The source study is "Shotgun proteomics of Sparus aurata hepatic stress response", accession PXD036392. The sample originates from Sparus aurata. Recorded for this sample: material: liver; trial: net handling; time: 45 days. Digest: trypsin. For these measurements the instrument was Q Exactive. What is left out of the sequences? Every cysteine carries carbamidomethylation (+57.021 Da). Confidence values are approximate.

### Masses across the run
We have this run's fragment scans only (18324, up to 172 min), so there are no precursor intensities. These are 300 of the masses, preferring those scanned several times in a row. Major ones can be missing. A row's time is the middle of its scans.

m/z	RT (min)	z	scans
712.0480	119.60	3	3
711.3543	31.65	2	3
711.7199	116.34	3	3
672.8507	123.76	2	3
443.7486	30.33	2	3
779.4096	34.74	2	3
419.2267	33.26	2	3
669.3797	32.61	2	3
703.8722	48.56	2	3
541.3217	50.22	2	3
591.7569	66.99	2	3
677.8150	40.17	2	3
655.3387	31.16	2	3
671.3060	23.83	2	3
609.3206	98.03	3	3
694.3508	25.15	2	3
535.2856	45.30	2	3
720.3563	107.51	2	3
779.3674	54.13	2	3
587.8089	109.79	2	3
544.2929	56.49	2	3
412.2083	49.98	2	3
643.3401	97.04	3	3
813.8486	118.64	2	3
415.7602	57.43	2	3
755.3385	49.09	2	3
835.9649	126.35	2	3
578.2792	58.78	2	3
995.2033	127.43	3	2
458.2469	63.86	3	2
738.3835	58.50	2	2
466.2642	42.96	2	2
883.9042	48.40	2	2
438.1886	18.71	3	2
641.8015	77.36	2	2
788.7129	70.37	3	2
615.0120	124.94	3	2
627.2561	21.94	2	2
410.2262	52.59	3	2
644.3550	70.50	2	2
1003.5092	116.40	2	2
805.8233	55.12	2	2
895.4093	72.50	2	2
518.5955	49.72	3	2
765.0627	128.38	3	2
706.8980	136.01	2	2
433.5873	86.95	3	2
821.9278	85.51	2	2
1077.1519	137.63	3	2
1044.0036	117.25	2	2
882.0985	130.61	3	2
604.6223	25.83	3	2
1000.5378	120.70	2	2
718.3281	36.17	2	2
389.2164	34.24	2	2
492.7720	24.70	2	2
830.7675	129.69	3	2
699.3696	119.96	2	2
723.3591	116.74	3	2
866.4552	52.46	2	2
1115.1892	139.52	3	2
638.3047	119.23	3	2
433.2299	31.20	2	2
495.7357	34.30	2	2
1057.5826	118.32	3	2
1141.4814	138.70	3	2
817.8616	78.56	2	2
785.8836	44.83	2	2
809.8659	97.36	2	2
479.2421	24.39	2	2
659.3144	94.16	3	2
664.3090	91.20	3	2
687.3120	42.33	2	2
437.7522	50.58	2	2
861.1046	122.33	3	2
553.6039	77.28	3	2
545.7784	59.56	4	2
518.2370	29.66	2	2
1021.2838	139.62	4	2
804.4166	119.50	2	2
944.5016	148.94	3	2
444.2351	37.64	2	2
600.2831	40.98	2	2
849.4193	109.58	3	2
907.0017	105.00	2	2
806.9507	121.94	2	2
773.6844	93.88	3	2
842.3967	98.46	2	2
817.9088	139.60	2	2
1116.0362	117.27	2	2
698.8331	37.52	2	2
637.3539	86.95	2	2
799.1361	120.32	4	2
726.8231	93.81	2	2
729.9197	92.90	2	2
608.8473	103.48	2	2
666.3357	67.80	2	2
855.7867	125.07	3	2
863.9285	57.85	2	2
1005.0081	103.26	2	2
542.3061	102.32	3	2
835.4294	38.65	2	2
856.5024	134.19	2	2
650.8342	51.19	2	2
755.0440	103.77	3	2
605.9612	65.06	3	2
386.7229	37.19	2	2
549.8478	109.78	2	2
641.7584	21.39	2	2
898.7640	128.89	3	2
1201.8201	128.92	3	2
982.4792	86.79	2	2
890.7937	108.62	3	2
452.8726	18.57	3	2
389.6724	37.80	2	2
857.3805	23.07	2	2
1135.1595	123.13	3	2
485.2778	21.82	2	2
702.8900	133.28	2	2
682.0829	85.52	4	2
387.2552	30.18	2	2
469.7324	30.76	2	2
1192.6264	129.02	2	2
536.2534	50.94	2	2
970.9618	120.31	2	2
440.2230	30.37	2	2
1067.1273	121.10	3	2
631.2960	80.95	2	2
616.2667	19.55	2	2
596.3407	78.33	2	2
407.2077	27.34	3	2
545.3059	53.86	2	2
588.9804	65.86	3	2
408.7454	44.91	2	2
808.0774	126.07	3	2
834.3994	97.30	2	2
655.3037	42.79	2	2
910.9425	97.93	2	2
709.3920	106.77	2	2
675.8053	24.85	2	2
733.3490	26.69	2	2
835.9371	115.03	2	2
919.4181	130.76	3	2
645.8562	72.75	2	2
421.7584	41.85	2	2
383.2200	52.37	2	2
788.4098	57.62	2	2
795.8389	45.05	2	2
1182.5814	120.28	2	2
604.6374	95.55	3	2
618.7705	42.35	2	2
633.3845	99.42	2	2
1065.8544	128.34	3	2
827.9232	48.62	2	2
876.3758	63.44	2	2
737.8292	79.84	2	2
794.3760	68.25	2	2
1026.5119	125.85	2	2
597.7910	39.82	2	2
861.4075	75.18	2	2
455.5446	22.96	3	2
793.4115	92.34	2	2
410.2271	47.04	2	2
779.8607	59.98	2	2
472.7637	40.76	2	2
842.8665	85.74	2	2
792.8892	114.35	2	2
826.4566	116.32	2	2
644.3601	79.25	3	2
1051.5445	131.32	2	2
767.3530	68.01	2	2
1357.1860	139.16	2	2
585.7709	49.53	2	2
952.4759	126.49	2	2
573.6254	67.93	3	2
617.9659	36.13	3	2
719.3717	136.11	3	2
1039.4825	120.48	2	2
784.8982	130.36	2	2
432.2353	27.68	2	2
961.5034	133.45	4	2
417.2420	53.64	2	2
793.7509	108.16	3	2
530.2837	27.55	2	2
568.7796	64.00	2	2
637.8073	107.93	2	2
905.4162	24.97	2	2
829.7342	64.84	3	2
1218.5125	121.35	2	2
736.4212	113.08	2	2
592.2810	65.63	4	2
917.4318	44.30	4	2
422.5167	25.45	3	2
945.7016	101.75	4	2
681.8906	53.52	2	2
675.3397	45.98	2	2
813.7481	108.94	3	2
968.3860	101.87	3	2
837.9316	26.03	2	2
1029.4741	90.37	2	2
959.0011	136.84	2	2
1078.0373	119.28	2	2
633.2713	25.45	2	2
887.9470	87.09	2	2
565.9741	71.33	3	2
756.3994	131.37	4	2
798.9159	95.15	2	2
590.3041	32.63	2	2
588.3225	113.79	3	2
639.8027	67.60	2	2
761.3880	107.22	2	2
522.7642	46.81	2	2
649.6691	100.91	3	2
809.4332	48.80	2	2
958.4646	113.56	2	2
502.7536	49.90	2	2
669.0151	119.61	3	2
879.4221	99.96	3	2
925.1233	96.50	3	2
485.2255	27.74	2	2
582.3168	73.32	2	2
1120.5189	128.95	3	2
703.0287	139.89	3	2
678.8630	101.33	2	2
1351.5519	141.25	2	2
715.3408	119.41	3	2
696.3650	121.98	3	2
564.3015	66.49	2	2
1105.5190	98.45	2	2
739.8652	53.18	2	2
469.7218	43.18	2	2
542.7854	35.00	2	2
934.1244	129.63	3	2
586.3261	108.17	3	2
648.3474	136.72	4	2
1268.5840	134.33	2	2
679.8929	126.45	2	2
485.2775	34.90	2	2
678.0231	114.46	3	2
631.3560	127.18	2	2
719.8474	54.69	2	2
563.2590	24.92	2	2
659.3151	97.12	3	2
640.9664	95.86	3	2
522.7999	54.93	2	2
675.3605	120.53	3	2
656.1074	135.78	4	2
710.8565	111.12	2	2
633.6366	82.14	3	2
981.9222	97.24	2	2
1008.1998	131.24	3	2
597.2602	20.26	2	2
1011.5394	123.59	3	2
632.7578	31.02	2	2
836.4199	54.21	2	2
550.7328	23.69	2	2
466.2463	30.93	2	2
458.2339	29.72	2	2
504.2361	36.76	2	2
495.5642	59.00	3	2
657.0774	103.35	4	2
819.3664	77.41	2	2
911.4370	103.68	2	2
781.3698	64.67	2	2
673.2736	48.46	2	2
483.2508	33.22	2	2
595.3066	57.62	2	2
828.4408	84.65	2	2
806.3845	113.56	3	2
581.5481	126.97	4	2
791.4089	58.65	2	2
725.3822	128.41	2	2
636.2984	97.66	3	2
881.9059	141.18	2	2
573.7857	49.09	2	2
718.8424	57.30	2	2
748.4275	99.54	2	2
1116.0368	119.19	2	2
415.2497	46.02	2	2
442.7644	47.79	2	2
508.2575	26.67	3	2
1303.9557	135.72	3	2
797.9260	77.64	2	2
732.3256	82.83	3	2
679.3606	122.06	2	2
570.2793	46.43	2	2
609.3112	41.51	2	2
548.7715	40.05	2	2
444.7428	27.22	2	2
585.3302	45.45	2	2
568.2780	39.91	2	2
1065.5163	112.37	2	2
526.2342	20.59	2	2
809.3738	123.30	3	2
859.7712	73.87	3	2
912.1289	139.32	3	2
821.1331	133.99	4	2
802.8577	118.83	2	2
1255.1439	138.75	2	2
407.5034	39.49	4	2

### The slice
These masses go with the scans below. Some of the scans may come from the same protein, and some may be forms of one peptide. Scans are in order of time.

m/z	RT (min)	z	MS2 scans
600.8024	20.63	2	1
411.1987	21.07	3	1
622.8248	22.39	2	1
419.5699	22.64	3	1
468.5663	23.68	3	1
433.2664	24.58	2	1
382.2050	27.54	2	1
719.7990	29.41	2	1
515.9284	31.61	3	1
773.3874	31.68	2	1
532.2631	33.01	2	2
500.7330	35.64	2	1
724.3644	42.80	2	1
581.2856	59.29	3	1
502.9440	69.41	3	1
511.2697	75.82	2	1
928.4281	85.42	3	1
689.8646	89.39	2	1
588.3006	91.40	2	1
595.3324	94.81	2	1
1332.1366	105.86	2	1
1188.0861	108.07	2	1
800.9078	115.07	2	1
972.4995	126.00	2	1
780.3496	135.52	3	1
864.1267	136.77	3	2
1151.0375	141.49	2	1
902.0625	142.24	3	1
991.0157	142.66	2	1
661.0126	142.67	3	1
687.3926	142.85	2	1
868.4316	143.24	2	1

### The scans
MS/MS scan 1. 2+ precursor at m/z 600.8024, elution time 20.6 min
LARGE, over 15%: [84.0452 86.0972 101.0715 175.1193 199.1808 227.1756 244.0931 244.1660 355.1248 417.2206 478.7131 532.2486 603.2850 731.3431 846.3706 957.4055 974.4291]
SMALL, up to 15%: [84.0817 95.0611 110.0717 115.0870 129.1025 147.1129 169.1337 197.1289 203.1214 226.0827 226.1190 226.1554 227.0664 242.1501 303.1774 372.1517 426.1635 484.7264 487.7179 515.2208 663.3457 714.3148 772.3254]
Leading candidate: LIQDQADNQR 0.99
Ions assigned:
  175.1193 y1
  303.1774 y2
  417.2206 y3
  532.2486 y4
  603.2850 y5
  731.3431 y6
  846.3706 y7
  974.4291 y8
  487.7179 y8^2
  227.1756 b2
  515.2208 y4-17
  714.3148 y6-17
  957.4055 y8-17
  478.7131 y8-18^2
  199.1808 a2
  242.1501 int. IQ
  244.0931 int. QD
  372.1517 int. QDQ
  84.0452 immonium Q-17
  86.0972 immonium L/I
  101.0715 immonium Q

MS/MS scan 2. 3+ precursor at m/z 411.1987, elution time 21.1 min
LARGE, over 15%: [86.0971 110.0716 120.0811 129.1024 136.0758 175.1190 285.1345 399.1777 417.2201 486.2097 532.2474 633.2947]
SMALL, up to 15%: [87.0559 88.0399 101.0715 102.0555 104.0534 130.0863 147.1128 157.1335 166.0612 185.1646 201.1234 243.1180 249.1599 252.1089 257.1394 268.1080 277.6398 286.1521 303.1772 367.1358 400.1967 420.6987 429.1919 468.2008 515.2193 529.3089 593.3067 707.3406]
Leading candidate: FHNSLTDNQR 0.99
Ions assigned:
  175.1190 y1
  303.1772 y2
  417.2201 y3
  532.2474 y4
  633.2947 y5
  285.1345 b2
  399.1777 b3
  486.2097 b4
  286.1521 y2-17
  400.1967 y3-17
  515.2193 y4-17
  468.2008 b4-18
  257.1394 a2
  201.1234 int. SL
  252.1089 int. HN
  86.0971 immonium L/I
  87.0559 immonium N
  88.0399 immonium D
  101.0715 immonium Q
  110.0716 immonium H
  120.0811 immonium F

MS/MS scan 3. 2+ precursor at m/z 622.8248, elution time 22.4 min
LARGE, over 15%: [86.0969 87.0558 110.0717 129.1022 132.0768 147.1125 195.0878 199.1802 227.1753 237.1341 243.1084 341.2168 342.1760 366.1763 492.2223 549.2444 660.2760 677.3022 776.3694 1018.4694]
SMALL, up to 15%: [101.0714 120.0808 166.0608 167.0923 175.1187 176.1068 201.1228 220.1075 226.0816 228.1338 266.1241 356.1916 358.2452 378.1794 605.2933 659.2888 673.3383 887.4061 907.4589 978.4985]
Leading candidate: LINQVQGNCAK 0.99
Ions assigned:
  147.1125 y1
  378.1794 y3
  492.2223 y4
  549.2444 y5
  677.3022 y6
  776.3694 y7
  1018.4694 y9
  227.1753 b2
  341.2168 b3
  129.1022 y1-18
  201.1228 y2-17
  660.2760 y6-17
  887.4061 y8-17
  199.1802 a2
  228.1338 int. IN
  243.1084 int. NQ
  342.1760 int. NQV
  356.1916 int. INQ
  86.0969 immonium L/I
  87.0558 immonium N
  101.0714 immonium Q

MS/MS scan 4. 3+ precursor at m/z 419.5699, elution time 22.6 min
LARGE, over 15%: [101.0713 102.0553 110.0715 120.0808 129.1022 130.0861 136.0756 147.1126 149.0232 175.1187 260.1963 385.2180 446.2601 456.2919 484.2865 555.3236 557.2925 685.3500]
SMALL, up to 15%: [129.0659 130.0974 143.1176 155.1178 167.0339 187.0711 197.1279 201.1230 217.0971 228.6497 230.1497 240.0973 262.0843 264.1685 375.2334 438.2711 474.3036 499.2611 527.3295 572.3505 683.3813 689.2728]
Leading candidate: LRDVAQQGELK 0.99
Ions assigned:
  147.1126 y1
  260.1963 y2
  446.2601 y4
  385.2180 b3
  484.2865 b4
  555.3236 b5
  683.3813 b6
  129.1022 y1-18
  130.0861 y1-17
  557.2925 y5-17
  685.3500 y6-17
  456.2919 a4
  527.3295 a5
  101.0713 immonium Q
  102.0553 immonium E

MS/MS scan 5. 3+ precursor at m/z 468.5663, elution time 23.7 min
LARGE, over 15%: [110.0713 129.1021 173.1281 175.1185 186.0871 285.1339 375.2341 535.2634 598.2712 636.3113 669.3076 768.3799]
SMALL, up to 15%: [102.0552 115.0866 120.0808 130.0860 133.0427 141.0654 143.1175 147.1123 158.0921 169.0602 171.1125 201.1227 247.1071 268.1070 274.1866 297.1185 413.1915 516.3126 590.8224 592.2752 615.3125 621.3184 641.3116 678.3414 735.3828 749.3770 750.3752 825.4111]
Leading candidate: FHQGAGAVTCTVR 0.99
Ions assigned:
  175.1185 y1
  274.1866 y2
  375.2341 y3
  535.2634 y4
  636.3113 y5
  735.3828 y6
  285.1339 b2
  413.1915 b3
  598.2712 b6
  669.3076 b7
  768.3799 b8
  158.0921 y1-17
  641.3116 a7
  143.1175 int. AV-28
  171.1125 int. AV
  173.1281 int. VT-28
  186.0871 int. QG
  201.1227 int. VT
  110.0713 immonium H
  120.0808 immonium F
  133.0427 immonium C(cam)

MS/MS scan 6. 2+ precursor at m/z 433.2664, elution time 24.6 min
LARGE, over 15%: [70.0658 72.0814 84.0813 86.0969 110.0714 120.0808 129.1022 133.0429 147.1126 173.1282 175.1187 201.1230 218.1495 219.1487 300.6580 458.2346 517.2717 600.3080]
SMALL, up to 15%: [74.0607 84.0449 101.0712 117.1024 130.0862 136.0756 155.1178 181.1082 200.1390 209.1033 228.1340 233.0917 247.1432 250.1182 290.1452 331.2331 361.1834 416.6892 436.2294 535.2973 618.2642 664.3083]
Leading candidate: HALNVLAK 0.99
Ions assigned:
  147.1126 y1
  218.1495 y2
  331.2331 y3
  209.1033 b2
  436.2294 b4
  535.2973 b5
  129.1022 y1-18
  130.0862 y1-17
  200.1390 y2-18
  201.1230 y2-17
  181.1082 a2
  72.0814 immonium V
  84.0813 immonium K-17
  86.0969 immonium L/I
  110.0714 immonium H

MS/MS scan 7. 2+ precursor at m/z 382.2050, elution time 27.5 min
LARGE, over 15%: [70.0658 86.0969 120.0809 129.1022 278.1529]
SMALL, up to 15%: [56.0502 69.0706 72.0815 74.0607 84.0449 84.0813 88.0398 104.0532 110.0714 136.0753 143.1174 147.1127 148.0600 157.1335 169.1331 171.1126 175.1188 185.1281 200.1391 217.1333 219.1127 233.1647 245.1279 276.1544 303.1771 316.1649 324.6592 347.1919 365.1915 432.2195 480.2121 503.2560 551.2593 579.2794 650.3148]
Leading candidate: IAVSDMK 0.85
Ions assigned:
  147.1127 y1
  278.1529 y2
  480.2121 y4
  579.2794 y5
  650.3148 y6
  185.1281 b2
  129.1022 y1-18
  157.1335 a2
  72.0815 immonium V
  84.0813 immonium K-17
  86.0969 immonium L/I
  88.0398 immonium D
  104.0532 immonium M

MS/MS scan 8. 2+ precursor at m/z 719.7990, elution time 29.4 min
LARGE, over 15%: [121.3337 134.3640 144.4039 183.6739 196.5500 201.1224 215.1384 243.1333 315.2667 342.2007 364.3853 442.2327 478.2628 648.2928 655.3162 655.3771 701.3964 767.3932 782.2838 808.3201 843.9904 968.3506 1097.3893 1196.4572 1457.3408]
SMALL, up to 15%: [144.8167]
Leading candidate: IEVECCSAEEGR 0.90
Ions assigned:
  648.2928 y6
  808.3201 y7
  968.3506 y8
  1097.3893 y9
  1196.4572 y10
  243.1333 b2
  342.2007 b3
  215.1384 a2

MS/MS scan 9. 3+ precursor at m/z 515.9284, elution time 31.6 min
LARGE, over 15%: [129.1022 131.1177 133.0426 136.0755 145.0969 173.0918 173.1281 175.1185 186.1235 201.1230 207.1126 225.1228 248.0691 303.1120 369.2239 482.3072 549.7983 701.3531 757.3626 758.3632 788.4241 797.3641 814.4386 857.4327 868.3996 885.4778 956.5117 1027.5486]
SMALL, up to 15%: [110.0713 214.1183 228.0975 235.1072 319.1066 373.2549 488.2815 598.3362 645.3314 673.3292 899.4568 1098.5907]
Leading candidate: LSSCAAAALGKPEDR 0.99
Ions assigned:
  175.1185 y1
  701.3531 y6
  814.4386 y7
  885.4778 y8
  956.5117 y9
  1027.5486 y10
  1098.5907 y11
  549.7983 y11^2
  673.3292 y13^2
  201.1230 b2
  173.1281 a2
  214.1183 int. AAA
  303.1120 int. CAA
  319.1066 int. SCA
  133.0426 immonium C(cam)

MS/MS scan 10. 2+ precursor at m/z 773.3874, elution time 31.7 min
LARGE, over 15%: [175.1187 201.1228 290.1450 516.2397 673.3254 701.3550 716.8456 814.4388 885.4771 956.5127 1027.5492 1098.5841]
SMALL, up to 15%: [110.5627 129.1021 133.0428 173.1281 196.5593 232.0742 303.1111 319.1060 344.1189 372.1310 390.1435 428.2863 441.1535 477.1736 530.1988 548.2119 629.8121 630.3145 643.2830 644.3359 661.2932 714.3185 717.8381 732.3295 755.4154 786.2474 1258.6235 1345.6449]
The same neutral mass as scan 9, in a different charge state and at about the same time. Recurring here: scan 9's y1, y6, y7, y8, y9, y10, y11 and y13^2.
Leading candidate: LSSCAAAALGKPEDR 0.99
Ions assigned:
  175.1187 y1
  290.1450 y2
  516.2397 y4
  644.3359 y5
  701.3550 y6
  814.4388 y7
  885.4771 y8
  956.5127 y9
  1027.5492 y10
  1098.5841 y11
  1258.6235 y12
  629.8121 y12^2
  1345.6449 y13
  673.3254 y13^2
  716.8456 y14^2
  201.1228 b2
  661.2932 b7
  732.3295 b8
  643.2830 b7-18
  714.3185 b8-18
  173.1281 a2
  232.0742 int. CA
  303.1111 int. CAA
  319.1060 int. SCA
  390.1435 int. SCAA
  133.0428 immonium C(cam)
  630.3145 y12^2 isotope

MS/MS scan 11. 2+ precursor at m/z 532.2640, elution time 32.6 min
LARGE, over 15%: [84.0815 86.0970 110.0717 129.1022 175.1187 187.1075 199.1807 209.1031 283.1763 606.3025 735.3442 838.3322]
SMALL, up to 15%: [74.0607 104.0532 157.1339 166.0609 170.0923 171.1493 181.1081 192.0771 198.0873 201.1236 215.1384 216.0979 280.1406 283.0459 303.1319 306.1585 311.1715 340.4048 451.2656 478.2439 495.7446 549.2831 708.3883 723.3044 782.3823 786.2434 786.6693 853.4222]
Leading candidate: GGTLEGAATMR 0.99
Ions assigned:
  175.1187 y1
  306.1585 y2
  478.2439 y4
  549.2831 y5
  606.3025 y6
  735.3442 y7
  216.0979 b3
  198.0873 b3-18
  311.1715 b4-18
  74.0607 immonium T
  86.0970 immonium L/I
  104.0532 immonium M

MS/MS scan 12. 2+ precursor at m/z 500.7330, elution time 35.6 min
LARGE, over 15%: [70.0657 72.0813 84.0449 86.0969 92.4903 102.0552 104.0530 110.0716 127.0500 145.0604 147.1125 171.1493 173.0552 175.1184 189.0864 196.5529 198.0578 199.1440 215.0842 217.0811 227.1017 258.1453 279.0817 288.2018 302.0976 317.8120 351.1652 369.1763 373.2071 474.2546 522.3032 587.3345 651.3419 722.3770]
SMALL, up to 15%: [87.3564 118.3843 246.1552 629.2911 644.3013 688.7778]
Leading candidate: M(+15.99)MAEIYAR 0.55; alternatively MM(+15.99)AEIYAR 0.40
Too few site-determining ions to place the modification firmly.
Ions assigned for the first candidate:
  175.1184 y1
  246.1552 y2
  522.3032 y4
  651.3419 y5
  722.3770 y6
  279.0817 b2
  215.0842 b2-64
  84.0449 immonium E-18
  86.0969 immonium L/I
  102.0552 immonium E
  104.0530 immonium M
Another precursor seems to contribute: GDEILTPEK/2 at m/z 501.26, with y1 147.1125, b2 173.0552, b3 302.0976, y3 373.2071, y4 474.2546, y5 587.3345

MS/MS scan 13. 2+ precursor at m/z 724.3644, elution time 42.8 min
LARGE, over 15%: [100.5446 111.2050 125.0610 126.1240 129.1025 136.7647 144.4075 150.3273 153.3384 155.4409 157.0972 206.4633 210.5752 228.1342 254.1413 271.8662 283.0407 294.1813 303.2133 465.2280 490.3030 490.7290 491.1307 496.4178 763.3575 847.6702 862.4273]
Leading candidate: GVAINMVTEDDKR 0.90
Ions assigned:
  303.2133 y2
  763.3575 y6
  862.4273 y7
  157.0972 b2
  228.1342 b3
  129.1025 a2

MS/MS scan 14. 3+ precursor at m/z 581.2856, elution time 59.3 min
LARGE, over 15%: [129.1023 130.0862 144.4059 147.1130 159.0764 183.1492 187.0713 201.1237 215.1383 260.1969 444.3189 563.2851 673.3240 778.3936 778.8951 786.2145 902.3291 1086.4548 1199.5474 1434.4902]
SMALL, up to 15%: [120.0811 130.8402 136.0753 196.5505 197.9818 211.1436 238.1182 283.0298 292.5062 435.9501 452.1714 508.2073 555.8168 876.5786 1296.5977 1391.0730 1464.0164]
Leading candidate: DAPLPCDREEDIAIK 0.90
Ions assigned:
  147.1130 y1
  260.1969 y2
  444.3189 y4
  673.3240 y11^2
  778.3936 y13^2
  187.0713 b2
  129.1023 y1-18
  130.0862 y1-17
  159.0764 a2
  778.8951 y13^2 isotope

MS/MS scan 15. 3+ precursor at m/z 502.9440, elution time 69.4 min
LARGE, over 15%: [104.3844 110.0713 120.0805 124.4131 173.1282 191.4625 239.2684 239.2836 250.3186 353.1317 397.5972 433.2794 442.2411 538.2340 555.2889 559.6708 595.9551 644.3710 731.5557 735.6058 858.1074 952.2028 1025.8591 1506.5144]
Leading candidate: LSLDTSFVPNTGKK 0.60
Ions assigned:
  433.2794 y4
  644.3710 y6
  173.1282 a2
  120.0805 immonium F

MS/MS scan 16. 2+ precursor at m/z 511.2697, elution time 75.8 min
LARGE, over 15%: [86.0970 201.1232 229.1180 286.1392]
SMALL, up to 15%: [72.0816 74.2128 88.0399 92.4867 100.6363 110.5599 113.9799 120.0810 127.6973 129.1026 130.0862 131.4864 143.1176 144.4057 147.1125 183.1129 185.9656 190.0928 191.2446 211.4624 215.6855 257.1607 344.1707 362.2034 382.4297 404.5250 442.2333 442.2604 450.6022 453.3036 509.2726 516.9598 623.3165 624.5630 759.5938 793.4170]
Leading candidate: DLGLNFSQK 0.99
Ions assigned:
  147.1125 y1
  362.2034 y3
  509.2726 y4
  623.3165 y5
  793.4170 y7
  229.1180 b2
  286.1392 b3
  129.1026 y1-18
  130.0862 y1-17
  257.1607 y2-18
  88.0399 a1
  201.1232 a2
  86.0970 immonium L/I
  120.0810 immonium F

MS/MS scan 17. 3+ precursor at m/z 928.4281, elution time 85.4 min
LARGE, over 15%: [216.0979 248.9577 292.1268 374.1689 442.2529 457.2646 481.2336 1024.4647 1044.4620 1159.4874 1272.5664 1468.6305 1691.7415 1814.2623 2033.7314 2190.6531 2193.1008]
Leading candidate: ASQSSLYANGIAYNAIDGNHANNFDR 0.60
Ions assigned:
  1044.4620 y9
  1159.4874 y10
  1272.5664 y11
  1691.7415 y15
  374.1689 b4
  1024.4647 b20^2
  216.0979 int. SQ

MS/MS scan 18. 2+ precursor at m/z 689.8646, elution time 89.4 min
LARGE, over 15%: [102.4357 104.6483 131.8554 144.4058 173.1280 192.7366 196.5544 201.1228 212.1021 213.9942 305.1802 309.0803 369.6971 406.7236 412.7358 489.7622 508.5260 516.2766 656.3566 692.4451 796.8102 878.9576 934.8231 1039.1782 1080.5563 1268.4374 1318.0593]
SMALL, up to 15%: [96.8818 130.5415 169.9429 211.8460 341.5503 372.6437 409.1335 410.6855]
Leading candidate: LSLDTSFVPNTGK 0.90
Ions assigned:
  305.1802 y3
  516.2766 y5
  201.1228 b2
  173.1280 a2

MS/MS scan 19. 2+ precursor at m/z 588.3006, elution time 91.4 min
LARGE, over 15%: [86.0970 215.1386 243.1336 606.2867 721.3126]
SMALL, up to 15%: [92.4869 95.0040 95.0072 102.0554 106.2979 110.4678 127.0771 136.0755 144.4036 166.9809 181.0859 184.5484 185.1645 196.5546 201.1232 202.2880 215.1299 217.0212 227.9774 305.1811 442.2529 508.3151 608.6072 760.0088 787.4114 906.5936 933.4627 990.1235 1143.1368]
Leading candidate: IELVDWDGTK 0.90
Ions assigned:
  305.1811 y3
  606.2867 y5
  721.3126 y6
  933.4627 y8
  243.1336 b2
  215.1386 a2
  86.0970 immonium L/I
  102.0554 immonium E

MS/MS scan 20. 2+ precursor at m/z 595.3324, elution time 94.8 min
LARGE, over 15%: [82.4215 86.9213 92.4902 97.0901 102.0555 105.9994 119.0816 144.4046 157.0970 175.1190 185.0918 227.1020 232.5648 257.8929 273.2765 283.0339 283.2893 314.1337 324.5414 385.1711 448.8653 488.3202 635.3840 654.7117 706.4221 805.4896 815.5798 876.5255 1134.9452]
Leading candidate: SPEAVAFTVLR 0.99
Ions assigned:
  175.1190 y1
  488.3202 y4
  635.3840 y5
  706.4221 y6
  805.4896 y7
  876.5255 y8
  185.0918 b2
  314.1337 b3
  385.1711 b4
  157.0970 a2
  227.1020 int. PE
  102.0555 immonium E

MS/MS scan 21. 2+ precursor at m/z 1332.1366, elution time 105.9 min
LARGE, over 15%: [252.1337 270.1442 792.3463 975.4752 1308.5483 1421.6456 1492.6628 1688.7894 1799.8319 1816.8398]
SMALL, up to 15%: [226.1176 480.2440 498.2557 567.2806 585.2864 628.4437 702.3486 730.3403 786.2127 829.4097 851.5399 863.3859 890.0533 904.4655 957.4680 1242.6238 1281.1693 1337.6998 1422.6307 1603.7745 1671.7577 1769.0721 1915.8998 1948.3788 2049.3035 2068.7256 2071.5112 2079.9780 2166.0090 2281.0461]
Leading candidate: unidentified

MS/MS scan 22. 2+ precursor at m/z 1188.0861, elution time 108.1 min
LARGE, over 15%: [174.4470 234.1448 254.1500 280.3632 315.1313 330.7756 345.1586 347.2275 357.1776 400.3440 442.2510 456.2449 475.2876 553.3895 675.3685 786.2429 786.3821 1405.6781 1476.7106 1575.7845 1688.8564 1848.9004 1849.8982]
Leading candidate: LGGEVACLVAGTNCAQVAEQISK 0.99
Ions assigned:
  234.1448 y2
  347.2275 y3
  475.2876 y4
  675.3685 y6
  1405.6781 y13
  1476.7106 y14
  1575.7845 y15
  1688.8564 y16
  1848.9004 y17
  357.1776 b4
  456.2449 b5
  345.1586 int. ACL
  1849.8982 y17 isotope

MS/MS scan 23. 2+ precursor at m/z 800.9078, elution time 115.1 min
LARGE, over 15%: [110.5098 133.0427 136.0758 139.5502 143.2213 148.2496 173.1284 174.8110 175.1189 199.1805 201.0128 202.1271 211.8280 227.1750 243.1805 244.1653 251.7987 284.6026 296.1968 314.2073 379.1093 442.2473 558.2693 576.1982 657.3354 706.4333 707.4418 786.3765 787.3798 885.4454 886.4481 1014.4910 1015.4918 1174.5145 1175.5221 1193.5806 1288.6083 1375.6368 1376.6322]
Leading candidate: ILSLCEVEVYGYR 0.98
Ions assigned:
  175.1189 y1
  558.2693 y4
  657.3354 y5
  786.3765 y6
  885.4454 y7
  1014.4910 y8
  1174.5145 y9
  227.1750 b2
  314.2073 b3
  296.1968 b3-18
  199.1805 a2
  133.0427 immonium C(cam)
  136.0758 immonium Y
  886.4481 y7 isotope
  1015.4918 y8 isotope

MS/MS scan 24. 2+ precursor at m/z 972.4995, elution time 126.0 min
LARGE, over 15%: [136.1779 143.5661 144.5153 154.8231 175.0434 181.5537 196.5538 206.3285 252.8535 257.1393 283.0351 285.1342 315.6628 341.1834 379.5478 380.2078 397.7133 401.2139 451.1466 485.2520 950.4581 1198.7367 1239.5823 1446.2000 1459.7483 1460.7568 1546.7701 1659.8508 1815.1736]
Leading candidate: HFLSPEVLASYAIDPER 0.90
Ions assigned:
  401.2139 y3
  950.4581 y8
  1459.7483 y13
  1546.7701 y14
  1659.8508 y15
  285.1342 b2
  485.2520 b4
  380.2078 b3-18
  257.1393 a2
  1460.7568 y13 isotope

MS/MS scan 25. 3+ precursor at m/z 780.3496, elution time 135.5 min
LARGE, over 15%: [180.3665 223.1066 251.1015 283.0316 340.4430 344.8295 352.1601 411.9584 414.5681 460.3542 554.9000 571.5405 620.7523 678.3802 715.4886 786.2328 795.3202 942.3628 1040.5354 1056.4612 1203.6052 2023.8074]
Leading candidate: SYLDMFAQSQLLSCETSCAK 0.60
Ions assigned:
  942.3628 y8
  251.1015 b2
  223.1066 a2

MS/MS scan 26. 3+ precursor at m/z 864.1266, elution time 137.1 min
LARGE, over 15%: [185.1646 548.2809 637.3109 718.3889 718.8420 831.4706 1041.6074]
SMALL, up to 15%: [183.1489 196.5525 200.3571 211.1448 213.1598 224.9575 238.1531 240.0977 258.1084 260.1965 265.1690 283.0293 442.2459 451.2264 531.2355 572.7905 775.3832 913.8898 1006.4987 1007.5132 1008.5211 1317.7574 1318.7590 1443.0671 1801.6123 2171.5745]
Leading candidate: VIVHDDTLNHEYLPILGLPEFR 0.90
Ions assigned:
  451.2264 y3
  548.2809 y4
  718.3889 y6
  831.4706 y7
  1041.6074 y9
  1317.7574 y11
  213.1598 b2
  1007.5132 b9
  572.7905 b10^2
  637.3109 b11^2
  718.8420 b12^2
  775.3832 b13^2
  185.1646 a2
  183.1489 int. LP-28
  211.1448 int. LP
  1008.5211 b9 isotope
  1318.7590 y11 isotope

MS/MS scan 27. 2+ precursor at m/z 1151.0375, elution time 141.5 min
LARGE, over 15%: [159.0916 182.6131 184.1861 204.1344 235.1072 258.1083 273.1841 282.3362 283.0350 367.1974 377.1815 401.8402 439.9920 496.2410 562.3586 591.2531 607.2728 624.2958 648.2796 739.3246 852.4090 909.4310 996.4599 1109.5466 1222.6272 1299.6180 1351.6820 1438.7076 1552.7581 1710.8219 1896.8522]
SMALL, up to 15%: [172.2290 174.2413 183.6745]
Leading candidate: AADFWGTNSEILSGLDQEYGK 0.99
Ions assigned:
  204.1344 y2
  367.1974 y3
  496.2410 y4
  624.2958 y5
  739.3246 y6
  852.4090 y7
  909.4310 y8
  996.4599 y9
  1109.5466 y10
  1222.6272 y11
  1351.6820 y12
  1438.7076 y13
  1552.7581 y14
  1710.8219 y16
  258.1083 b3
  591.2531 b5
  648.2796 b6
  607.2728 y5-17
  159.0916 immonium W

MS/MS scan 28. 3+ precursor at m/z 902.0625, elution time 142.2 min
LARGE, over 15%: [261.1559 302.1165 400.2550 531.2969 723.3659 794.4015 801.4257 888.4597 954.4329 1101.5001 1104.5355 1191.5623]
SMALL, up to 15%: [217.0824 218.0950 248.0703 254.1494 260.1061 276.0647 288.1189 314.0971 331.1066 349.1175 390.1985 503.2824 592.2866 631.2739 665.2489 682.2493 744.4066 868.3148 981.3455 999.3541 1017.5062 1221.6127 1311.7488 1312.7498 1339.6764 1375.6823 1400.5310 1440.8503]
Leading candidate: SCTEGFEGMMQAALSSESGGGVMPGVK 0.99
Ions assigned:
  400.2550 y4
  531.2969 y5
  744.4066 y8
  801.4257 y9
  888.4597 y10
  1017.5062 y11
  1104.5355 y12
  1191.5623 y13
  1375.6823 y15
  248.0703 b2
  349.1175 b3
  682.2493 b6
  868.3148 b8
  999.3541 b9
  1400.5310 b13
  331.1066 b3-18
  981.3455 b9-18
  217.0824 int. SE
  254.1494 int. PGV
  260.1061 int. MQ
  288.1189 int. TEG
Another precursor seems to contribute: DCENSYPGM(+15.99)ITDAMFCAGYLEGGK/3 at m/z 901.37, with y3 261.1559, b2 276.0647, y4 390.1985, y5 503.2824, y7 723.3659, y8 794.4015, y9 954.4329, y10 1101.5001

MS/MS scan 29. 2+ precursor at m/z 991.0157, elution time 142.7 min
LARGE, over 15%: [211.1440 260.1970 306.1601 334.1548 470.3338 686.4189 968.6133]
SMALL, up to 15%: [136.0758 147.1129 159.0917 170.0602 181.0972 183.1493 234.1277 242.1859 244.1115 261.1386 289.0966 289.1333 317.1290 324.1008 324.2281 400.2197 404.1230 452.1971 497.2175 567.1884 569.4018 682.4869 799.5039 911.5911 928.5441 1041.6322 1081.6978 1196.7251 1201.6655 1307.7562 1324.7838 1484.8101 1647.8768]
Leading candidate: WFYCQDLGTQLVPIIK 0.99
Ions assigned:
  147.1129 y1
  260.1970 y2
  470.3338 y4
  569.4018 y5
  682.4869 y6
  911.5911 y8
  968.6133 y9
  1081.6978 y10
  1196.7251 y11
  1324.7838 y12
  1484.8101 y13
  1647.8768 y14
  334.1548 b2
  497.2175 b3
  242.1859 y2-18
  1307.7562 y12-17
  306.1601 a2
  183.1493 int. PI-28
  211.1440 int. PI
  289.0966 int. CQ
  324.1008 int. YC
  324.2281 int. PII
  400.2197 int. LGTQ
  404.1230 int. CQD
  567.1884 int. YCQD
  136.0758 immonium Y
  159.0917 immonium W

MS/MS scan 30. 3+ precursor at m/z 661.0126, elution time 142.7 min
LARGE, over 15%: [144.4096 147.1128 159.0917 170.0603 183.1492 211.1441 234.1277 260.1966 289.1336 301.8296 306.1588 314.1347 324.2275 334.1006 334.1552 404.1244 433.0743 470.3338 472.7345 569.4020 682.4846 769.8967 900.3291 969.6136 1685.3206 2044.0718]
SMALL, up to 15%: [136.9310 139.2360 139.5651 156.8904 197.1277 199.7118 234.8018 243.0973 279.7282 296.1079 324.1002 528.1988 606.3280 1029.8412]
Same neutral mass as scan 29, in a different charge state and at about the same time. Shared peaks include scan 29's b2, y1, y2, y4, y5 and y6.
Leading candidate: WFYCQDLGTQLVPIIK 0.90
Ions assigned:
  147.1128 y1
  260.1966 y2
  470.3338 y4
  569.4020 y5
  682.4846 y6
  334.1552 b2
  900.3291 b6
  306.1588 a2
  324.2275 int. PII
  404.1244 int. CQD
  159.0917 immonium W

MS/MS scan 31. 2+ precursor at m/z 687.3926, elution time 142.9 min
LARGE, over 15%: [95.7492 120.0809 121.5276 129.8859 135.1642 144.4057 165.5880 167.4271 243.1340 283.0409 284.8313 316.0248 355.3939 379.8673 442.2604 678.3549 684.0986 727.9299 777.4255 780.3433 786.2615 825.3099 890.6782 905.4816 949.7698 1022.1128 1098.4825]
Leading candidate: ELLLQVFNEIR 0.90
Ions assigned:
  678.3549 y5
  777.4255 y6
  905.4816 y7
  243.1340 b2
  120.0809 immonium F

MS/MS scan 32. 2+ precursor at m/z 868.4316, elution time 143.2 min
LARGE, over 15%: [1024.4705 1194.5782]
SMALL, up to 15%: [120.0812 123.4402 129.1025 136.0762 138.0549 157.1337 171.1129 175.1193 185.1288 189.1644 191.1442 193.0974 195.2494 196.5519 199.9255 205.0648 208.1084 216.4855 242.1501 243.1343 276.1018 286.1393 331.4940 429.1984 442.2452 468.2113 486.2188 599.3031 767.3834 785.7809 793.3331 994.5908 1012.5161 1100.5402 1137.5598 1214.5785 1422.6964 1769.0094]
Leading candidate: ALEDLGIPCFLGGMSR 0.99
Ions assigned:
  175.1193 y1
  767.3834 y7
  1024.4705 y9
  1137.5598 y10
  1194.5782 y11
  1422.6964 y13
  185.1288 b2
  429.1984 b4
  599.3031 b6
  157.1337 a2
  171.1129 int. LG
  243.1343 int. LE
  276.1018 int. GMS
  286.1393 int. DLG
  120.0812 immonium F

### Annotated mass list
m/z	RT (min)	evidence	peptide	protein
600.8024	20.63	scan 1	LIQDQADNQR	EIF4G1
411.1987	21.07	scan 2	FHNSLTDNQR	SARDH
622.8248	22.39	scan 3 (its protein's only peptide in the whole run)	LINQVQGNCAK	Zgc:153993 (A0A671TF28) (rests on one peptide)
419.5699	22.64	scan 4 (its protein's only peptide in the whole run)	LRDVAQQGELK	GOLGA4 (rests on one peptide)
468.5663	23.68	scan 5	FHQGAGAVTCTVR	ADHFE1
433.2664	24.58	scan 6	HALNVLAK	ADHFE1
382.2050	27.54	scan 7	IAVSDMK	ACO1
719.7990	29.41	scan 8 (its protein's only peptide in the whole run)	IEVECCSAEEGR	QPRT (rests on one peptide)
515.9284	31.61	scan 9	LSSCAAAALGKPEDR	ddt
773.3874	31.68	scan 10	LSSCAAAALGKPEDR	ddt
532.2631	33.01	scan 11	GGTLEGAATMR	Complement component C9 (A0A671XHX8)
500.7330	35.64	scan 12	M(+15.99)MAEIYAR (site uncertain)	CTSZ
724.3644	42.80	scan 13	GVAINMVTEDDKR	RNA helicase (A0A671XKQ0)
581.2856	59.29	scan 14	DAPLPCDREEDIAIK	Alpha-2-macroglobulin bait region domain-containing protein (A0A671UBV1)
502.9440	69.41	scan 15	LSLDTSFVPNTGKK (uncertain)	vdac3, if the peptide is right
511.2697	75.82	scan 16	DLGLNFSQK	vdac3
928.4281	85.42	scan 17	ASQSSLYANGIAYNAIDGNHANNFDR (uncertain)	F-lectin (A0A190KRF1), if the peptide is right
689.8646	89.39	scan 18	LSLDTSFVPNTGK	vdac3
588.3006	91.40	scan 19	IELVDWDGTK	FGG
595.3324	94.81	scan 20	SPEAVAFTVLR	BSG
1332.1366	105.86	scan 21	unknown	-
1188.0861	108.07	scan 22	LGGEVACLVAGTNCAQVAEQISK	ETFA
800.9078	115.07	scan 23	ILSLCEVEVYGYR	F-lectin (A0A190KRF1)
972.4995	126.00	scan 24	HFLSPEVLASYAIDPER	nceh1a
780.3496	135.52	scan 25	SYLDMFAQSQLLSCETSCAK (uncertain)	SPR, if the peptide is right
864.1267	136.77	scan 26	VIVHDDTLNHEYLPILGLPEFR	GOT1
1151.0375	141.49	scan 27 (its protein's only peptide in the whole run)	AADFWGTNSEILSGLDQEYGK	TANGO2 (rests on one peptide)
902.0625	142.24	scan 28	SCTEGFEGMMQAALSSESGGGVMPGVK	nceh1a
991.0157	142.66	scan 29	WFYCQDLGTQLVPIIK	HAAO
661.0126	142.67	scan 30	WFYCQDLGTQLVPIIK	HAAO
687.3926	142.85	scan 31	ELLLQVFNEIR	ERO1B
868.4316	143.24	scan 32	ALEDLGIPCFLGGMSR	ILVBL

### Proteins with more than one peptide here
- Scans 5 and 6: 2 peptides of Hydroxyacid-oxoacid transhydrogenase, mitochondrial (ADHFE1, A0A671TVC4). These scans cover residues 61-73 and 317-324 of its 499 residues.
- Scans 16 and 18: 2 peptides of Non-selective voltage-gated ion channel VDAC3 (vdac3, A0A671YLW9). These scans cover residues 96-104 and 127-139 of its 313 residues. Scan 15 may belong here too.
- Scans 24 and 28: 2 peptides of Neutral cholesterol ester hydrolase 1 (nceh1a, A0A671WPV2). These scans cover residues 65-91 and 178-194 of its 415 residues.